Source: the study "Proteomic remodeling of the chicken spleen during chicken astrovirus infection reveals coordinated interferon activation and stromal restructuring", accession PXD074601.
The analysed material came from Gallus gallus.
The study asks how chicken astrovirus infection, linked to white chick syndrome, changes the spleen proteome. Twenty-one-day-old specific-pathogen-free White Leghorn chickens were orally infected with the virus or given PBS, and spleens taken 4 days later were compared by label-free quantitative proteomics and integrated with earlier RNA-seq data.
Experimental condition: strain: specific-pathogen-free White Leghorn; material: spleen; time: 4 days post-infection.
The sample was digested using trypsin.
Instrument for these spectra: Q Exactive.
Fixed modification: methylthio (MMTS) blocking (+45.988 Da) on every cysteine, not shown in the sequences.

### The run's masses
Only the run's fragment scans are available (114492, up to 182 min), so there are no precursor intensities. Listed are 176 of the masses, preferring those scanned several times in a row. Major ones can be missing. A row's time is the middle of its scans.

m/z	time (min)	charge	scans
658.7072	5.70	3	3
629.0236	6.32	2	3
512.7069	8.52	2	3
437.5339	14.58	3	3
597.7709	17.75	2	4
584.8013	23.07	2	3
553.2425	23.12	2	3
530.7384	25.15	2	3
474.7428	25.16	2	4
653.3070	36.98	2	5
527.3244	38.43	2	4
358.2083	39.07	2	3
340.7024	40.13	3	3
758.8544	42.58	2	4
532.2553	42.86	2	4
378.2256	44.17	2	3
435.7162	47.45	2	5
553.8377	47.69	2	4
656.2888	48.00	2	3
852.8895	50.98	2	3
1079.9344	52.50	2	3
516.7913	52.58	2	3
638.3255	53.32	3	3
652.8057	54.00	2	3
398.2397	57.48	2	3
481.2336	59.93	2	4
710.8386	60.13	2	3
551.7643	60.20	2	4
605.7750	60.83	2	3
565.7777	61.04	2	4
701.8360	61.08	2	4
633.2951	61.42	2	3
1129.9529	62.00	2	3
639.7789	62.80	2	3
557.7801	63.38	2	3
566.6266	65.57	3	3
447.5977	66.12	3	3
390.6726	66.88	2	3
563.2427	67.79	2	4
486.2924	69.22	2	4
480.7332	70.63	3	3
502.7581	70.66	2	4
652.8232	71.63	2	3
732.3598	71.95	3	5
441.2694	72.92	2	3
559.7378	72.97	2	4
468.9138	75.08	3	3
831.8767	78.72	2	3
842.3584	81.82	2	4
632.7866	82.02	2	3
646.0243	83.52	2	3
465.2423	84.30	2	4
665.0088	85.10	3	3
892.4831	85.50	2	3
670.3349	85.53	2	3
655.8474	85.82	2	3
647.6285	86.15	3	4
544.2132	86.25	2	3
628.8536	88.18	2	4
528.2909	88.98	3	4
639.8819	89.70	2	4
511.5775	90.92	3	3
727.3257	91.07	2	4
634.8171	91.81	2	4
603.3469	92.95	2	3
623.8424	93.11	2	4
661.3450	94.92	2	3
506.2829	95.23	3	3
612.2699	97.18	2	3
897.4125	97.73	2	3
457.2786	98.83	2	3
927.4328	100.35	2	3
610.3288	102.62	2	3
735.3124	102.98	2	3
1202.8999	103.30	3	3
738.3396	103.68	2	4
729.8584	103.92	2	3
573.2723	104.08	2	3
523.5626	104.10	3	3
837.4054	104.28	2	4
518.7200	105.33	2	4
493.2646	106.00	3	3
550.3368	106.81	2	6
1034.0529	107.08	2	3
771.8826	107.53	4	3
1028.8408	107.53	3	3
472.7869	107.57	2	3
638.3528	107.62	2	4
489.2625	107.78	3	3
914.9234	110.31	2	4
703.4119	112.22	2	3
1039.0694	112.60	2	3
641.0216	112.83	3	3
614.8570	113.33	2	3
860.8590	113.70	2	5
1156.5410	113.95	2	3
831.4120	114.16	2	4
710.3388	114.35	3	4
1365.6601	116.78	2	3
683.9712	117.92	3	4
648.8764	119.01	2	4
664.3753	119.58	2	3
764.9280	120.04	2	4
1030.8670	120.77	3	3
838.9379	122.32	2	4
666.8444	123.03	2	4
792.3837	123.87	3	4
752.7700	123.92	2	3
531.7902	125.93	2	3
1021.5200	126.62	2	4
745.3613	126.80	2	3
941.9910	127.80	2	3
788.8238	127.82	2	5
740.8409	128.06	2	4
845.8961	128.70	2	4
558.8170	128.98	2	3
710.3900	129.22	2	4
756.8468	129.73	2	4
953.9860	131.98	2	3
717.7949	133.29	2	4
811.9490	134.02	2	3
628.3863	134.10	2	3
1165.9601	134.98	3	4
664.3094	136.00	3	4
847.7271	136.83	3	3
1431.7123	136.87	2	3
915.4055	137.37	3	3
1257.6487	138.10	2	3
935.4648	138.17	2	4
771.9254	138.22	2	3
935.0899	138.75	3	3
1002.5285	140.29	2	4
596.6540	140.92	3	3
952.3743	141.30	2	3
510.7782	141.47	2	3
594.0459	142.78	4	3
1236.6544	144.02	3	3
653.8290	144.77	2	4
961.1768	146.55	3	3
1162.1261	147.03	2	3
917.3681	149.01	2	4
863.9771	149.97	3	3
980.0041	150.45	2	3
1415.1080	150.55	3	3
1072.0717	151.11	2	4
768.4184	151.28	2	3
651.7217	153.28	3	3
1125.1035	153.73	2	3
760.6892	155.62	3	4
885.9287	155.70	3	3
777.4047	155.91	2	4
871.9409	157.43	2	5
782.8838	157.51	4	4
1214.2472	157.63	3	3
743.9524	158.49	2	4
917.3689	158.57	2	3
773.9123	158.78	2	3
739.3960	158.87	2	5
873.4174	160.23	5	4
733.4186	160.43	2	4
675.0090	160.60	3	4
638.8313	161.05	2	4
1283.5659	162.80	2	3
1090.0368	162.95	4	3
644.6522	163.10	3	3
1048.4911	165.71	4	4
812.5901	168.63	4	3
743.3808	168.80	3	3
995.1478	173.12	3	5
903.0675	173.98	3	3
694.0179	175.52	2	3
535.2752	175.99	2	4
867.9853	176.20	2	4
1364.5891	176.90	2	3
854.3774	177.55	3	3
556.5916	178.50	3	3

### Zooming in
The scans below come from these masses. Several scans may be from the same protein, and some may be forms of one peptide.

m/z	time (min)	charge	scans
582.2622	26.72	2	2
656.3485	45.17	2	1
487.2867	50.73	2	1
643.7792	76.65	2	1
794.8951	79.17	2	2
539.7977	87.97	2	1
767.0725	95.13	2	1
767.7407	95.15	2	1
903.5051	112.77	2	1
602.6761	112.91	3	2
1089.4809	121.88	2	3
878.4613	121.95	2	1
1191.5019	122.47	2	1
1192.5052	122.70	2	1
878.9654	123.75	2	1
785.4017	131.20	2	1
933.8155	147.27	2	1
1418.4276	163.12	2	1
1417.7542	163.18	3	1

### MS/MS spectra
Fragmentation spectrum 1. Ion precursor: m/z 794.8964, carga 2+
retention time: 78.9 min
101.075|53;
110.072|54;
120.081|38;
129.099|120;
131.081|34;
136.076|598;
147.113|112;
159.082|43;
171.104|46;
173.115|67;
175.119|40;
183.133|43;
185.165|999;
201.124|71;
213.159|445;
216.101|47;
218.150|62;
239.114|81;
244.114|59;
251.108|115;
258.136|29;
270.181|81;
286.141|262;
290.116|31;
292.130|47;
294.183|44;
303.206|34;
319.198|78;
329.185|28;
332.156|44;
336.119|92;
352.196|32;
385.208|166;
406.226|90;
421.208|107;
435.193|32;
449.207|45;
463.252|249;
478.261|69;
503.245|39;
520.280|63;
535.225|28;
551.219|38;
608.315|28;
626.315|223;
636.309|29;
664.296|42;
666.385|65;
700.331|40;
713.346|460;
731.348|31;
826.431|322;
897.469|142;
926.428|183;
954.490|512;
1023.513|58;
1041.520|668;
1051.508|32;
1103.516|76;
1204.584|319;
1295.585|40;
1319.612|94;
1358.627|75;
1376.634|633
Potential peptides:
1) VLGDYSGALSYGSTAK 0.99
Annotated peaks: 185.17 [a2] | 1041.52 [y11] | 1376.63 [y14] | 136.08 [immonium Y] | 954.49 [y10] | 713.35 [y7] | 213.16 [b2] | 826.43 [y8] | 1204.58 [y12] | 286.14 [internal LGD] | 463.25 [y5] | 626.32 [y6] | 385.21 [b4] | 897.47 [y9] | 147.11 [y1] | 421.21 [internal LSYG] | 1319.61 [y13] | 336.12 [internal GDY] | 406.23 [y4] | 270.18 [b3] | 319.20 [y3] | 1358.63 [y14-H2O] | 201.12 [y2-NH3] | 218.15 [y2] | 1023.51 [y11-H2O] | 329.19 [internal SGAL]

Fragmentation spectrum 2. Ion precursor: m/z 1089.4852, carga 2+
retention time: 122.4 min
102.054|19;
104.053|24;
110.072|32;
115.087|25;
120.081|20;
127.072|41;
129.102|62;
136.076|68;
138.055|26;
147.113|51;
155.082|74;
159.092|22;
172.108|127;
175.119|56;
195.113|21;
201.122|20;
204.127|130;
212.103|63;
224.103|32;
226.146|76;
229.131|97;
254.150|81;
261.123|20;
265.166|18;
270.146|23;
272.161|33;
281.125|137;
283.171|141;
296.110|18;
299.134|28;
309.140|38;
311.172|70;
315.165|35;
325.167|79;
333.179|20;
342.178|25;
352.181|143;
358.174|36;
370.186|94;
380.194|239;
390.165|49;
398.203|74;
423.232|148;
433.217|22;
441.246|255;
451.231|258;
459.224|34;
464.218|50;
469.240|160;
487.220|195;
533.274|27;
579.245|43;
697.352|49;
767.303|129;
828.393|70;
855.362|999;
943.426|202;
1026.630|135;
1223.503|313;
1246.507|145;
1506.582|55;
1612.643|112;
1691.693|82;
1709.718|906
Potential peptides:
1) ASGPGVPPYEPLMDGMDMEGK 0.90
Annotated peaks: 855.36 [y15 2+] | 1709.72 [y15] | 1223.50 [y11] | 451.23 [b6-H2O] | 441.25 [a6] | 487.22 [internal PPYE] | 469.24 [b6] | 767.30 [y7] | 1612.64 [y14] | 1691.69 [y15-H2O] | 254.15 [internal PGV] | 155.08 [internal GP] | 311.17 [internal GPGV] | 136.08 [immonium Y] | 212.10 [internal GPG] | 129.10 [y1-H2O] | 147.11 [y1] | 464.22 [y4] | 390.17 [internal PYE] | 697.35 [internal PPYEPL] | 579.25 [y5] | 358.17 [internal PPY] | 315.17 [y3-H2O] | 299.13 [internal SGPG] | 104.05 [immonium M] | 195.11 [internal PP] | 261.12 [internal PY] | 333.18 [y3] | 102.05 [immonium E]

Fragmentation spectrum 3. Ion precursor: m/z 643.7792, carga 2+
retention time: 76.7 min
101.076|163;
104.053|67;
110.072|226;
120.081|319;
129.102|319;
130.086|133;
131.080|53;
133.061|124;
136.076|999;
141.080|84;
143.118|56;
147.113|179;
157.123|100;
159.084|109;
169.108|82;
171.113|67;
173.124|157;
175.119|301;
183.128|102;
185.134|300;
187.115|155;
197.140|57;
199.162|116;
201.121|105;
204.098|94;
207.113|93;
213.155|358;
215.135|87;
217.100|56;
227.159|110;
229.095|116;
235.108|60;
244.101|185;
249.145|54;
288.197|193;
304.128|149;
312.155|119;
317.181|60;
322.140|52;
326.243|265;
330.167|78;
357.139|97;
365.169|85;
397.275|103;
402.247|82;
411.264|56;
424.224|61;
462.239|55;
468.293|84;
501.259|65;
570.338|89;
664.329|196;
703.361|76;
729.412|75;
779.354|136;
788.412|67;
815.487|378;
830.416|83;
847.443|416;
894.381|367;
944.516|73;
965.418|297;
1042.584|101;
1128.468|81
Potential peptides:
1) GTYADDCLVQR 0.99
Annotated peaks: 136.08 [immonium Y] | 894.38 [y7] | 175.12 [y1] | 965.42 [y8] | 664.33 [y5] | 304.13 [b3-H2O] | 779.35 [y6] | 402.25 [y3] | 131.08 [a2] | 322.14 [b3]

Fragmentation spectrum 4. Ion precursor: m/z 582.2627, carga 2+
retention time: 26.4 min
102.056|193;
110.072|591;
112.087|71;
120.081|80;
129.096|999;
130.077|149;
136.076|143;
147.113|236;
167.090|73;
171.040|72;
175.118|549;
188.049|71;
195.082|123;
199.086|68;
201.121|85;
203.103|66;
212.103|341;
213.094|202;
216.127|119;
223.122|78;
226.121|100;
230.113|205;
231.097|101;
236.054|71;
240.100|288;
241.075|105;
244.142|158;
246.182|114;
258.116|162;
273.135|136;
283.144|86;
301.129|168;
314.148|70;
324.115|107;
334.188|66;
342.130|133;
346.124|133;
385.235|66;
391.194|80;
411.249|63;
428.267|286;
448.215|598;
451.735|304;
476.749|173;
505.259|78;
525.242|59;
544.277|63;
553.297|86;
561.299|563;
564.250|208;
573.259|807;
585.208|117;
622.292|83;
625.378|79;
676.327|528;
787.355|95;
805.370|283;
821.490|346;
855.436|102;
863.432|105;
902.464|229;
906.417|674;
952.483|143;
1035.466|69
Potential peptides:
1) QETEDLGSER 0.99
Annotated peaks: 573.26 [p-H2O 2+] | 906.42 [y8] | 448.22 [y4] | 561.30 [y5] | 175.12 [y1] | 676.33 [y6] | 240.10 [b2-H2O] | 805.37 [y7] | 230.11 [a2] | 102.06 [immonium E] | 342.13 [b3-NH3] | 346.12 [internal TED] | 787.36 [y7-H2O] | 391.19 [y3] | 112.09 [immonium R-NH3] | 1035.47 [y9] | 544.28 [y5-NH3]

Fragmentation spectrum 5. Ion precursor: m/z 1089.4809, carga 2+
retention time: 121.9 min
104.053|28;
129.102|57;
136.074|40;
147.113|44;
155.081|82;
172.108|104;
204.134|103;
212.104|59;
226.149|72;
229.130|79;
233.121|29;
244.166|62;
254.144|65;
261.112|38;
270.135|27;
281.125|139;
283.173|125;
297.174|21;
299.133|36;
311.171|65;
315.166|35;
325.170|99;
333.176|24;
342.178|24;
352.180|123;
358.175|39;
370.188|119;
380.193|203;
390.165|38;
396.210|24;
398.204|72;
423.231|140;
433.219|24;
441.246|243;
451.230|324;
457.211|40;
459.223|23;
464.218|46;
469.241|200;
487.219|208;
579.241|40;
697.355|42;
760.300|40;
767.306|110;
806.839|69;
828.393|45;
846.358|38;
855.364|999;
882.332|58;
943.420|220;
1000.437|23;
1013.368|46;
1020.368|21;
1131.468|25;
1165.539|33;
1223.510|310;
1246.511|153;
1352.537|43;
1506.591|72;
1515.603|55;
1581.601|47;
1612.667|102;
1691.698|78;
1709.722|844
The same precursor as scan 2. Shared peaks include scan 2's y3, y4, y5, y7, y11, y14, y15 and y15 2+.
Potential peptides:
1) ASGPGVPPYEPLMDGMDMEGK 0.99
Annotated peaks: 855.36 [y15 2+] | 1709.72 [y15] | 451.23 [b6-H2O] | 1223.51 [y11] | 441.25 [a6] | 487.22 [internal PPYE] | 469.24 [b6] | 767.31 [y7] | 204.13 [y2] | 1612.67 [y14] | 155.08 [internal GP] | 1691.70 [y15-H2O] | 806.84 [y14 2+] | 311.17 [internal GPGV] | 212.10 [internal GPG] | 882.33 [y8] | 129.10 [y1-H2O] | 1515.60 [y13] | 1013.37 [y9] | 464.22 [y4] | 147.11 [y1] | 697.36 [internal PPYEPL] | 457.21 [internal PLMD] | 136.07 [immonium Y] | 579.24 [y5] | 358.18 [internal PPY] | 846.36 [y15-H2O 2+] | 390.17 [internal PYE] | 299.13 [internal SGPG] | 315.17 [y3-H2O] | 104.05 [immonium M] | 333.18 [y3]

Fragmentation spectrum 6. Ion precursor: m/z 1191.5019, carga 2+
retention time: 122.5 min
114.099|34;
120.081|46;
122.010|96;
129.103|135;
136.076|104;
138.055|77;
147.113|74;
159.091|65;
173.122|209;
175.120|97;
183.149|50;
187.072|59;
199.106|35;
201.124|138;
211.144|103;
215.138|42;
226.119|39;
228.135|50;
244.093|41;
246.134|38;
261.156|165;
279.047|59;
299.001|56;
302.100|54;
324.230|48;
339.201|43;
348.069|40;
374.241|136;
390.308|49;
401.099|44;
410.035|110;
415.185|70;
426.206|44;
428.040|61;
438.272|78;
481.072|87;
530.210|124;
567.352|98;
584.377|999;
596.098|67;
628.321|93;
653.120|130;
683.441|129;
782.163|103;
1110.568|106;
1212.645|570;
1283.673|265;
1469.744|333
Potential peptides:
1) ECCADGELGEAPTESDVPLLNK 0.90
Annotated peaks: 584.38 [y5] | 1212.65 [y11] | 1469.74 [y14] | 1283.67 [y12] | 261.16 [y2] | 374.24 [y3] | 129.10 [y1-H2O] | 653.12 [b6-H2O] | 683.44 [y6] | 530.21 [internal PTESD] | 410.04 [b3-H2O] | 211.14 [internal PL] | 782.16 [b7-H2O] | 567.35 [y5-NH3] | 481.07 [b4-H2O] | 438.27 [internal PLLN] | 147.11 [y1] | 415.19 [internal DGEL] | 596.10 [b5-H2O] | 428.04 [b3] | 187.07 [internal AD] | 279.05 [b2] | 299.00 [internal CC] | 302.10 [internal DGE] | 228.14 [internal LN] | 183.15 [internal PL-CO] | 324.23 [internal PLL] | 244.09 [internal ADG] | 199.11 [internal PT]

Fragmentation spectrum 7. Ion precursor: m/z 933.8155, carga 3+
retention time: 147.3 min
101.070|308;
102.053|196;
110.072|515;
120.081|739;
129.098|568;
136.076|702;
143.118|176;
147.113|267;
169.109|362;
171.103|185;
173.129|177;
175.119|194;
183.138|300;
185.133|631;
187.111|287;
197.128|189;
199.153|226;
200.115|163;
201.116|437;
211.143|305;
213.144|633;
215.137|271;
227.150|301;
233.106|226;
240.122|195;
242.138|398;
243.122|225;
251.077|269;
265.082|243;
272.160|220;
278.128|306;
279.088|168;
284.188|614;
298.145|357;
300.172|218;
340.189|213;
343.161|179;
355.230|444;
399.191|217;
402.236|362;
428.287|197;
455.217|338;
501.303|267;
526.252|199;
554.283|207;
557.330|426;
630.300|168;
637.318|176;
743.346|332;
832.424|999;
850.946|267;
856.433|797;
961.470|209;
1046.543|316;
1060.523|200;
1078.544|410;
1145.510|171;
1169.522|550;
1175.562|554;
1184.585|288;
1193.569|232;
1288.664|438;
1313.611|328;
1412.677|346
Potential peptides:
1) YNSQHIIPLEDVTLETLPDTLQMK with an M+1 precursor 0.60
Annotated peaks: 832.42 [y7] | 856.43 [b7] | 136.08 [immonium Y] | 110.07 [immonium H] | 1288.66 [y11] | 743.35 [b6] | 1046.54 [y9] | 101.07 [immonium Q] | 147.11 [y1] | 340.19 [internal PLE] | 554.28 [internal PLEDV] | 102.05 [immonium E]

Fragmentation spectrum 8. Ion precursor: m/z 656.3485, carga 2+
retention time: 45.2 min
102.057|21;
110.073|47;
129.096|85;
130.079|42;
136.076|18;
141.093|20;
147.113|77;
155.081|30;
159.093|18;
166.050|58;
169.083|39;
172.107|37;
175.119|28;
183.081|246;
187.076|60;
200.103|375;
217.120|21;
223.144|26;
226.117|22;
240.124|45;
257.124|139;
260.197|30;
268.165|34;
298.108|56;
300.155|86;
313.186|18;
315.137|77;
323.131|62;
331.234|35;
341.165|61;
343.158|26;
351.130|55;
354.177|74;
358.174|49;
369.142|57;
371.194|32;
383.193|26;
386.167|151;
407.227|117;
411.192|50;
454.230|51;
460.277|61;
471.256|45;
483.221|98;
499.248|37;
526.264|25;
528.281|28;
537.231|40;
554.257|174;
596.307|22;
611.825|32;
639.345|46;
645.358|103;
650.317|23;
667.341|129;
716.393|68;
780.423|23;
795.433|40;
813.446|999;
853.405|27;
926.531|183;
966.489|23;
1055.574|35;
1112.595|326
Potential peptides:
1) AQGELPAGQEAIK 0.99
Annotated peaks: 813.45 [y8] | 200.10 [b2] | 1112.60 [y11] | 926.53 [y9] | 554.26 [internal PAGQEA] | 386.17 [b4] | 257.12 [b3] | 667.34 [b7] | 407.23 [y8 2+] | 645.36 [y6] | 483.22 [internal PAGQE] | 300.16 [internal GEL] | 147.11 [y1] | 354.18 [internal PAGQ] | 716.39 [y7] | 460.28 [y4] | 369.14 [b4-NH3] | 358.17 [a4] | 639.35 [a7] | 471.26 [a5] | 795.43 [y8-H2O] | 172.11 [a2] | 499.25 [b5] | 1055.57 [y10] | 331.23 [y3] | 611.83 [y12-H2O 2+] | 260.20 [y2] | 650.32 [b7-NH3] | 226.12 [internal PAG] | 596.31 [b6]

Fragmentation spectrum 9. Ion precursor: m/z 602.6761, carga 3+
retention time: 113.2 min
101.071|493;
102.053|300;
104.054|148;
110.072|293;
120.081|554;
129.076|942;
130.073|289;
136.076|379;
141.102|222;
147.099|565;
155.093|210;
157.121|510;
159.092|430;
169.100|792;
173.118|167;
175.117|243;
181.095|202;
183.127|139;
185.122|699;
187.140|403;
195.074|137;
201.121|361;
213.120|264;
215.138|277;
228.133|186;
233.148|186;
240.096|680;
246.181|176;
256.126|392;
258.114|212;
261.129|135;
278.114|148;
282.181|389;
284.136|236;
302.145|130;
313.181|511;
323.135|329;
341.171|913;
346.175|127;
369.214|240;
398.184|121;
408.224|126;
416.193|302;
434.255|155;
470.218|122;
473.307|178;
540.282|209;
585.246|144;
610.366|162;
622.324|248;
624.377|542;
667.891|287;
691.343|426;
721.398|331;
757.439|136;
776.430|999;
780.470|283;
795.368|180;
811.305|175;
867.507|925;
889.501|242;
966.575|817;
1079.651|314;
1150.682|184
Potential peptides:
1) EQTLSPAIVSGLHNIVK 0.99
Annotated peaks: 867.51 [y8] | 966.58 [y9] | 240.10 [b2-H2O] | 624.38 [y12 2+] | 101.07 [immonium Q] | 282.18 [internal PAI] | 1079.65 [y10] | 102.05 [a1] | 110.07 [immonium H] | 667.89 [y13 2+] | 780.47 [y7] | 369.21 [internal LSPA] | 1150.68 [y11] | 473.31 [y4] | 246.18 [y2] | 610.37 [y5] | 434.26 [y8 2+]

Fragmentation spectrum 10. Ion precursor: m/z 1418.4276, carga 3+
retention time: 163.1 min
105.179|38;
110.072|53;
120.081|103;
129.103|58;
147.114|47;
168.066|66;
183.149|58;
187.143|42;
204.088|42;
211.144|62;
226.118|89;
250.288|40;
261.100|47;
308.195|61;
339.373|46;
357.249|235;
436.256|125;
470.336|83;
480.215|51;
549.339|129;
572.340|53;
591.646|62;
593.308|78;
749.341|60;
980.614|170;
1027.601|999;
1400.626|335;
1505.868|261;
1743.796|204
Potential peptides:
1) HVDQLSSSFGNLDPFGTGQPLPPLQLPQQTAPQSVVLPLK with an M+2 precursor 0.90
Annotated peaks: 1027.60 [y19 2+] | 1400.63 [b13] | 1505.87 [y14] | 357.25 [y3] | 980.61 [y9] | 549.34 [internal PPLQL] | 436.26 [internal QPLP] | 120.08 [immonium F] | 226.12 [internal QP] | 470.34 [y4] | 593.31 [b5] | 211.14 [internal PL] | 308.20 [internal PLP] | 749.34 [b14 2+] | 129.10 [y1-H2O] | 183.15 [internal PL-CO] | 110.07 [immonium H] | 480.22 [b4] | 147.11 [y1]

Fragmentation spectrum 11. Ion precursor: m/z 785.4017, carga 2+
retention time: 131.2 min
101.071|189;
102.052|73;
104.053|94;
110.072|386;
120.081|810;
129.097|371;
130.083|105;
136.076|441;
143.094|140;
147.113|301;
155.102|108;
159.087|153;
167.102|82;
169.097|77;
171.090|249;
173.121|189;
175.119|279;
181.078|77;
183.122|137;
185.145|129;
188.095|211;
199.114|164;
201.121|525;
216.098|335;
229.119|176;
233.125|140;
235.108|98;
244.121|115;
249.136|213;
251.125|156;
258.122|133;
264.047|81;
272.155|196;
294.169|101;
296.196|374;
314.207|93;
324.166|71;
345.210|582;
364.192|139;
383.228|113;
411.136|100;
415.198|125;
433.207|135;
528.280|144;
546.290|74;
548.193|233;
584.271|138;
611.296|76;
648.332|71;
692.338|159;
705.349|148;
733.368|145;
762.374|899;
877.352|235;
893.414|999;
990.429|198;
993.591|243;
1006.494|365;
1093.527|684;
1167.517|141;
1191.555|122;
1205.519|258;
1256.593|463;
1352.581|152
Potential peptides:
1) LSIYSIMGGSTDGLR 0.99
Annotated peaks: 893.41 [y9] | 762.37 [y8] | 1093.53 [y11] | 201.12 [b2] | 1256.59 [y12] | 136.08 [immonium Y] | 296.20 [b3-H2O] | 1006.49 [y10] | 175.12 [y1] | 705.35 [y7] | 104.05 [immonium M] | 314.21 [b3] | 546.29 [b5-H2O] | 648.33 [y6]

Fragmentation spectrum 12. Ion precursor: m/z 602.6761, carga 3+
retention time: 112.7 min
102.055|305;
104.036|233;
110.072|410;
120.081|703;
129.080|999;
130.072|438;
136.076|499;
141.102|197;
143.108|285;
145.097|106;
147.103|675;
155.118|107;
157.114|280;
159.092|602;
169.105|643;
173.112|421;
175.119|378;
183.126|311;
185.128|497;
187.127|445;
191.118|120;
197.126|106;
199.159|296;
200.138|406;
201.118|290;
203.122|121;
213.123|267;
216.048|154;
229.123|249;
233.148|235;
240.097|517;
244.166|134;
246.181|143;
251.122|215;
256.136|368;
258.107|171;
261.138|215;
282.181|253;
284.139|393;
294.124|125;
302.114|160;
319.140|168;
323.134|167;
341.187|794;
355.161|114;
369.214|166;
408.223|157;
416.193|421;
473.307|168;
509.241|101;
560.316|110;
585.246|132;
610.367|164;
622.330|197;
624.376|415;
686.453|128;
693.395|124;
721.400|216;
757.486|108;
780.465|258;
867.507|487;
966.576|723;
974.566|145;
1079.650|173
Same precursor as scan 9. The peaks in common include that scan's y2, y4, y5, y7, y8, y9, y10 and y12 2+.
Potential peptides:
1) EQTLSPAIVSGLHNIVK 0.99
Annotated peaks: 966.58 [y9] | 240.10 [b2-H2O] | 867.51 [y8] | 624.38 [y12 2+] | 110.07 [immonium H] | 102.06 [a1] | 780.47 [y7] | 282.18 [internal PAI] | 1079.65 [y10] | 258.11 [b2] | 473.31 [y4] | 369.21 [internal LSPA] | 610.37 [y5] | 246.18 [y2]

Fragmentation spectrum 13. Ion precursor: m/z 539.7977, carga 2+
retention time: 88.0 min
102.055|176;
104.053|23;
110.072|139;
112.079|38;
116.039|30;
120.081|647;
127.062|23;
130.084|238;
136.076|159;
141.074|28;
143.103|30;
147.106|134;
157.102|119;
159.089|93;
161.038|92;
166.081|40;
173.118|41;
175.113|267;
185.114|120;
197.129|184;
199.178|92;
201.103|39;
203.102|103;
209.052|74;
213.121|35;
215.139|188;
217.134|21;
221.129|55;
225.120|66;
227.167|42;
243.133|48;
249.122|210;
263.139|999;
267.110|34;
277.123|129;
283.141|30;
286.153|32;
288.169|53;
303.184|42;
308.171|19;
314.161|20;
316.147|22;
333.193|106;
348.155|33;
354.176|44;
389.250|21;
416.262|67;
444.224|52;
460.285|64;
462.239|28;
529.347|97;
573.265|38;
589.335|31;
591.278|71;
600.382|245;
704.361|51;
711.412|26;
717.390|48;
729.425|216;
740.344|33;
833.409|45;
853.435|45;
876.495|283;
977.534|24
Potential peptides:
1) TTFEALIQR 0.99
Annotated peaks: 120.08 [immonium F] | 876.50 [y7] | 600.38 [y5] | 729.43 [y6] | 102.06 [immonium E] | 203.10 [b2] | 529.35 [y4] | 416.26 [y3] | 348.16 [internal FEA] | 286.15 [y2-NH3] | 711.41 [y6-H2O] | 977.53 [y8]

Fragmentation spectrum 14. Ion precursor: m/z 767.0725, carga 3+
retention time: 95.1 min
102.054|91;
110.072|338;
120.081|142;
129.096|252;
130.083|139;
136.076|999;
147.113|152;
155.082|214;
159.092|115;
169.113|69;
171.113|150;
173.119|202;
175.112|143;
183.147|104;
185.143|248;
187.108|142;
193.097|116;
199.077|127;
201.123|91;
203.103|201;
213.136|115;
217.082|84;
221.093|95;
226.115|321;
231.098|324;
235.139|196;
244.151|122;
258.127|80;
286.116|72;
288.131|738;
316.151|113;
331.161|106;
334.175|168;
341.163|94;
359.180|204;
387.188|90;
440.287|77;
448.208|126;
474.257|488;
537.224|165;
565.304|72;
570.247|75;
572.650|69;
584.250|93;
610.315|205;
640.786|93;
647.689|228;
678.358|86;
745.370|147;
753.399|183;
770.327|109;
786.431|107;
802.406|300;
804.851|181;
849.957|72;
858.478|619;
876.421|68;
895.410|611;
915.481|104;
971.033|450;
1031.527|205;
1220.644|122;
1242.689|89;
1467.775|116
Potential peptides:
1) TEGAPGAPIGNAIQHVQALPTEK 0.90
Annotated peaks: 858.48 [y16 2+] | 474.26 [y4] | 971.03 [y19 2+] | 110.07 [immonium H] | 231.10 [b2] | 203.10 [a2] | 147.11 [y1] | 786.43 [y7] | 102.05 [immonium E] | 849.96 [y16-NH3 2+]

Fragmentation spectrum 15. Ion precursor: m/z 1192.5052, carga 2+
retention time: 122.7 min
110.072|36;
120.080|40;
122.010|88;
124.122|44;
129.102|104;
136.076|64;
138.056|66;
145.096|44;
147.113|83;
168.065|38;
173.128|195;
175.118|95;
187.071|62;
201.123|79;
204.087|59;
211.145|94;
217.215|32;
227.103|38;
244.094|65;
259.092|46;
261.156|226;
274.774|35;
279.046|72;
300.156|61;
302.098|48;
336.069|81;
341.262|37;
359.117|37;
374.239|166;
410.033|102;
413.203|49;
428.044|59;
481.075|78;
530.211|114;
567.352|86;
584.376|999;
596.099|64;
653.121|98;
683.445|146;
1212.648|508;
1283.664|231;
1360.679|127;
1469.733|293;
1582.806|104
Potential peptides:
1) ECCADGELGEAPTESDVPLLNK with an M+2 precursor 0.99
Annotated peaks: 584.38 [y5] | 1212.65 [y11] | 261.16 [y2] | 374.24 [y3] | 683.45 [y6] | 530.21 [internal PTESD] | 129.10 [y1-H2O] | 410.03 [b3-H2O] | 653.12 [b6-H2O] | 211.15 [internal PL] | 567.35 [y5-NH3] | 147.11 [y1] | 336.07 [internal CAD] | 481.08 [b4-H2O] | 279.05 [b2] | 244.09 [internal ADG] | 596.10 [b5-H2O] | 187.07 [internal AD] | 300.16 [internal GEL] | 428.04 [b3] | 302.10 [internal DGE]

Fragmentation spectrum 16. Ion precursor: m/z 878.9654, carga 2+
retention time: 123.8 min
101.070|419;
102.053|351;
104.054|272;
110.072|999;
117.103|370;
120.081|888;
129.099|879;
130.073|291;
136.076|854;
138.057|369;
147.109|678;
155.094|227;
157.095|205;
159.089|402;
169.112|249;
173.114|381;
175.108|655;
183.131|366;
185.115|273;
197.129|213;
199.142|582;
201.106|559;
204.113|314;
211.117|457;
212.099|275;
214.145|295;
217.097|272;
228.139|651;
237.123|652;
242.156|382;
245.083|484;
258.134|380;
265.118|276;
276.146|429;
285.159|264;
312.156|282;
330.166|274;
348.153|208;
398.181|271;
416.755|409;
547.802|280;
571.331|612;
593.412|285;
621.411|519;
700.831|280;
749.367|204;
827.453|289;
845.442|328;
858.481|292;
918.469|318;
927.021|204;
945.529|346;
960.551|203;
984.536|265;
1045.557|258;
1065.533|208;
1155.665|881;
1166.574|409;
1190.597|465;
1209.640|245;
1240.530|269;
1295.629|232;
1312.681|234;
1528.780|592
Potential peptides:
1) VQDGNSPLSLQDLIEK with an M+1 precursor 0.75
Annotated peaks: 1155.67 [y10] | 1528.78 [y14] | 101.07 [immonium Q] | 945.53 [y8] | 858.48 [y7]

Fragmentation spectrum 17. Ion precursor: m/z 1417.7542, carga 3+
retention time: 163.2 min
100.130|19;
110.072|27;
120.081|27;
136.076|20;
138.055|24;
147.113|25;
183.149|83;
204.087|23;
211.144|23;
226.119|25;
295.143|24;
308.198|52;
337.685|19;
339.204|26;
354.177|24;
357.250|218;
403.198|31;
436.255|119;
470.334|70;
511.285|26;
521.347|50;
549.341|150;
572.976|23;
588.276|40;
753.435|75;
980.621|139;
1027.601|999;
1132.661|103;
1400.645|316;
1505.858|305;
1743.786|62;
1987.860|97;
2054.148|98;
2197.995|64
Potential peptides:
1) HVDQLSSSFGNLDPFGTGQPLPPLQLPQQTAPQSVVLPLK 0.60
Annotated peaks: 1027.60 [y19 2+] | 1400.65 [b13] | 1505.86 [y14] | 357.25 [y3] | 549.34 [internal PPLQL] | 980.62 [y9] | 436.26 [internal QPLP] | 1132.66 [y21 2+] | 183.15 [internal PL-CO] | 753.44 [y14 2+] | 470.33 [y4] | 308.20 [internal PLP] | 588.28 [internal PFGTGQ] | 403.20 [internal PFGT] | 110.07 [immonium H] | 120.08 [immonium F] | 339.20 [internal QPL] | 511.29 [internal PQSVV] | 147.11 [y1] | 226.12 [internal QP] | 354.18 [internal PQQ] | 211.14 [internal PL]

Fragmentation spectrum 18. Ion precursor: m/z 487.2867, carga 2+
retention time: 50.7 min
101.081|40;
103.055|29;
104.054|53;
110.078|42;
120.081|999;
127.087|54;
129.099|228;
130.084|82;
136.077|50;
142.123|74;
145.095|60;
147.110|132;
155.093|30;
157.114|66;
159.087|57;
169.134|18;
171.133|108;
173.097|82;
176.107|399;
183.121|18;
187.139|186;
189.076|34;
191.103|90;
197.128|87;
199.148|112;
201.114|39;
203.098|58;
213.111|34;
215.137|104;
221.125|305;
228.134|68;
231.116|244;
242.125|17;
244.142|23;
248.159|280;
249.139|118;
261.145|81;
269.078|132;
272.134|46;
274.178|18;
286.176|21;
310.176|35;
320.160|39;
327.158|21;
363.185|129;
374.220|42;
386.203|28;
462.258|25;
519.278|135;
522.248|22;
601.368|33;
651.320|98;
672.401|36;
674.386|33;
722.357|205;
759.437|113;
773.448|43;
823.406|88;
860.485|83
Potential peptides:
1) ITSALNLNK 0.90
Annotated peaks: 147.11 [y1] | 759.44 [y7] | 215.14 [b2] | 197.13 [b2-H2O] | 860.49 [y8] | 130.08 [y1-NH3] | 672.40 [y6] | 601.37 [y5] | 274.18 [a3]

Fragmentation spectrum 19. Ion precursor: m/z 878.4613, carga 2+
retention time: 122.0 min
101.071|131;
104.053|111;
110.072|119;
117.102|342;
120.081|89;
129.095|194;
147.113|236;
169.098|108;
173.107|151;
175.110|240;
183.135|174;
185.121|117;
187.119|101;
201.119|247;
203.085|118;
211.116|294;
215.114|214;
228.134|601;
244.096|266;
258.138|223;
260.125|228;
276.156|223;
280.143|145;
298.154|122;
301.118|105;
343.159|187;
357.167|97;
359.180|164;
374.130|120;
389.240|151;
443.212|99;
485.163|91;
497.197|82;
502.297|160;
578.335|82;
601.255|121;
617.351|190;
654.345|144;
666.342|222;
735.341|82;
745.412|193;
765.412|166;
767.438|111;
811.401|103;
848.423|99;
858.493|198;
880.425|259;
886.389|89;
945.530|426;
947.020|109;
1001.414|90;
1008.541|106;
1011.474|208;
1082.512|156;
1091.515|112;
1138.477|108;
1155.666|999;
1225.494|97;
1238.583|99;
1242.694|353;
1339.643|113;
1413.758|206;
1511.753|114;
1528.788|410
Potential peptides:
1) VQDGNSPLSLQDLIEK 0.99
Annotated peaks: 1155.67 [y10] | 228.13 [b2] | 945.53 [y8] | 1528.79 [y14] | 1242.69 [y11] | 244.10 [internal QD] | 880.43 [b9-H2O] | 147.11 [y1] | 276.16 [y2] | 1413.76 [y13] | 858.49 [y7] | 745.41 [y6] | 617.35 [y5] | 343.16 [b3] | 389.24 [y3] | 654.35 [internal PLSLQD] | 101.07 [immonium Q] | 601.26 [b6] | 374.13 [internal DGNS] | 1511.75 [y14-NH3] | 811.40 [b8] | 578.34 [y10 2+] | 497.20 [b5-NH3]

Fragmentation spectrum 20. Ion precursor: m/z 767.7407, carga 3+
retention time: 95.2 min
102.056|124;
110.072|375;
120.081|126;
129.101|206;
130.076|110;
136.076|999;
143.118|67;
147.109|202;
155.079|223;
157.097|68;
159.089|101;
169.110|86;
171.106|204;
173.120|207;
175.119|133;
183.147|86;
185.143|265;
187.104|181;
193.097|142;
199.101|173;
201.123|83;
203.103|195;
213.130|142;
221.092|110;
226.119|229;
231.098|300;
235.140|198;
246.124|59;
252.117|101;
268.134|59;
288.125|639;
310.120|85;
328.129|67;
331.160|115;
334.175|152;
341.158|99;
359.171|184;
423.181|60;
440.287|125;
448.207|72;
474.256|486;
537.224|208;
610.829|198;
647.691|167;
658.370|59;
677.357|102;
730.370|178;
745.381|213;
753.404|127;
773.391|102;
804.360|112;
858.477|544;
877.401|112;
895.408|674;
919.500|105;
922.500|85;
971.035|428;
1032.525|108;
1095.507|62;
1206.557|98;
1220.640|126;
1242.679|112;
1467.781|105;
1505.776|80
Potential peptides:
1) TEGAPGAPIGNAIQHVQALPTEK with an M+2 precursor 0.90
Annotated peaks: 288.13 [b3] | 858.48 [y16 2+] | 474.26 [y4] | 971.04 [y19 2+] | 110.07 [immonium H] | 231.10 [b2] | 226.12 [internal GAP] | 129.10 [y1-H2O] | 203.10 [a2] | 753.40 [y14 2+] | 102.06 [immonium E] | 922.50 [y18 2+] | 658.37 [y6]

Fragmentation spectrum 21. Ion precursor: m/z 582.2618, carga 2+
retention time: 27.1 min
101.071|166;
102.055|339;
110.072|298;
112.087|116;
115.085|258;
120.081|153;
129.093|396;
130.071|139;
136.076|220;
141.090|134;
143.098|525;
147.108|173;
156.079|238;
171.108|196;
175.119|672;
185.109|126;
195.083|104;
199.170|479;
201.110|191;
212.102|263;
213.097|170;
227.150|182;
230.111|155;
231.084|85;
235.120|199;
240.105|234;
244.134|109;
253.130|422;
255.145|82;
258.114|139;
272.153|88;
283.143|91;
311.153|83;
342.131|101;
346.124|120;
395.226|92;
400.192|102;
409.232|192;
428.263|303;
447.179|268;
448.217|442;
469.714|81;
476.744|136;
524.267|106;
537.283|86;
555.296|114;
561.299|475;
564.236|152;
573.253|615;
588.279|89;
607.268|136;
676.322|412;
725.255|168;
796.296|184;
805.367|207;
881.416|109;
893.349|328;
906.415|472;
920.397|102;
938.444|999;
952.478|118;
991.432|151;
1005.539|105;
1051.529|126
The same precursor as scan 4. Recurring here: that scan's y1, y4, y5, y6, y7 and y8.
Potential peptides:
1) QETEDLGSER 0.99
Annotated peaks: 175.12 [y1] | 573.25 [p-H2O 2+] | 561.30 [y5] | 906.42 [y8] | 448.22 [y4] | 676.32 [y6] | 102.06 [immonium E] | 805.37 [y7] | 101.07 [a1] | 230.11 [a2] | 346.12 [internal TED] | 112.09 [immonium R-NH3] | 342.13 [b3-NH3]

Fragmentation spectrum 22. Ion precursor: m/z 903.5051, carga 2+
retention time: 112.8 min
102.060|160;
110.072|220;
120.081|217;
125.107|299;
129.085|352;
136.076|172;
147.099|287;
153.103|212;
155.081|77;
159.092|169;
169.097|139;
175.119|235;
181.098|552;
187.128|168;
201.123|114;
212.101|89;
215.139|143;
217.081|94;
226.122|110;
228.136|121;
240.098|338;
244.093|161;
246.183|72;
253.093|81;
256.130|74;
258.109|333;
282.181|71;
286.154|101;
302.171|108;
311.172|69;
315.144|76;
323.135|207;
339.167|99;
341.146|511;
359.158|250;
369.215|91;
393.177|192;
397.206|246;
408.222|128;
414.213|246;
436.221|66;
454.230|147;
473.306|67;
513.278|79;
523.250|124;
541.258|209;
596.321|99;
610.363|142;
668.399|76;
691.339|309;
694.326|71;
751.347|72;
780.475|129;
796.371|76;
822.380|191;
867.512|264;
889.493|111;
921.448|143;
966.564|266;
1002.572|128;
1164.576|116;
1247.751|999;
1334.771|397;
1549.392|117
Same neutral mass as scan 9, in a different charge state and at about the same time. Recurring here: that scan's y2, y4, y5, y7, y8 and y9.
Potential peptides:
1) EQTLSPAIVSGLHNIVK 0.90
Annotated peaks: 1247.75 [y12] | 341.15 [b3-H2O] | 1334.77 [y13] | 240.10 [b2-H2O] | 258.11 [b2] | 966.56 [y9] | 867.51 [y8] | 359.16 [b3] | 110.07 [immonium H] | 541.26 [b5-H2O] | 454.23 [b4-H2O] | 610.36 [y5] | 780.48 [y7] | 302.17 [internal TLS] | 369.22 [internal LSPA] | 256.13 [internal SPA] | 246.18 [y2] | 282.18 [internal PAI] | 473.31 [y4]

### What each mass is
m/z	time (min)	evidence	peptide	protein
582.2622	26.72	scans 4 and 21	QETEDLGSER	SEC31A
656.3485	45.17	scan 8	AQGELPAGQEAIK	SEC31A
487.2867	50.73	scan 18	ITSALNLNK	SEC31A
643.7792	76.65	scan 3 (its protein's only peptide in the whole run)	GTYADDCLVQR	FCF1 (rests on one peptide)
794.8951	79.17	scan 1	VLGDYSGALSYGSTAK	Interferon-inducible transmembrane protein 3 (A0A1S7BHL7)
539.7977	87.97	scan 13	TTFEALIQR	SEC31A
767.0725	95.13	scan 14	TEGAPGAPIGNAIQHVQALPTEK	a variant or close relative of SEC31A
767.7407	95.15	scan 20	TEGAPGAPIGNAIQHVQALPTEK with an M+2 precursor	a variant or close relative of SEC31A
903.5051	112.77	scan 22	EQTLSPAIVSGLHNIVK	SEC31A
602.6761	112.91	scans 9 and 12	EQTLSPAIVSGLHNIVK	SEC31A
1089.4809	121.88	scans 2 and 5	ASGPGVPPYEPLMDGMDMEGK	Interferon-inducible transmembrane protein 3 (A0A1S7BHL7)
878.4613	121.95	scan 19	VQDGNSPLSLQDLIEK	SEC31A
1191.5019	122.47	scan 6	ECCADGELGEAPTESDVPLLNK	SEC31A
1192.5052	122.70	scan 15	ECCADGELGEAPTESDVPLLNK with an M+2 precursor	SEC31A
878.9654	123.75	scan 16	VQDGNSPLSLQDLIEK with an M+1 precursor (uncertain)	SEC31A, if the peptide is right
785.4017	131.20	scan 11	LSIYSIMGGSTDGLR	a variant or close relative of SEC31A
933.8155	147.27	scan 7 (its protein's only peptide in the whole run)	YNSQHIIPLEDVTLETLPDTLQMK with an M+1 precursor (uncertain)	PLEKHF1, if the peptide is right (rests on one peptide)
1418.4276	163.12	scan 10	HVDQLSSSFGNLDPFGTGQPLPPLQLPQQTAPQSVVLPLK with an M+2 precursor	SEC31A
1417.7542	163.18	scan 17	HVDQLSSSFGNLDPFGTGQPLPPLQLPQQTAPQSVVLPLK (uncertain)	SEC31A, if the peptide is right

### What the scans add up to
- Scans 1, 2 and 5: 2 peptides of Interferon-inducible transmembrane protein 3 (A0A1S7BHL7). These scans cover residues 6-26 and 77-92 of its 137 residues.
- Scans 4, 6, 8, 9, 10, 11, 12, 13, 14, 15, 18, 19, 20, 21 and 22: 10 peptides of Protein transport protein Sec31A (SEC31A, Q5F3X8) or of its close relatives. Scans 16 and 17 may belong here too.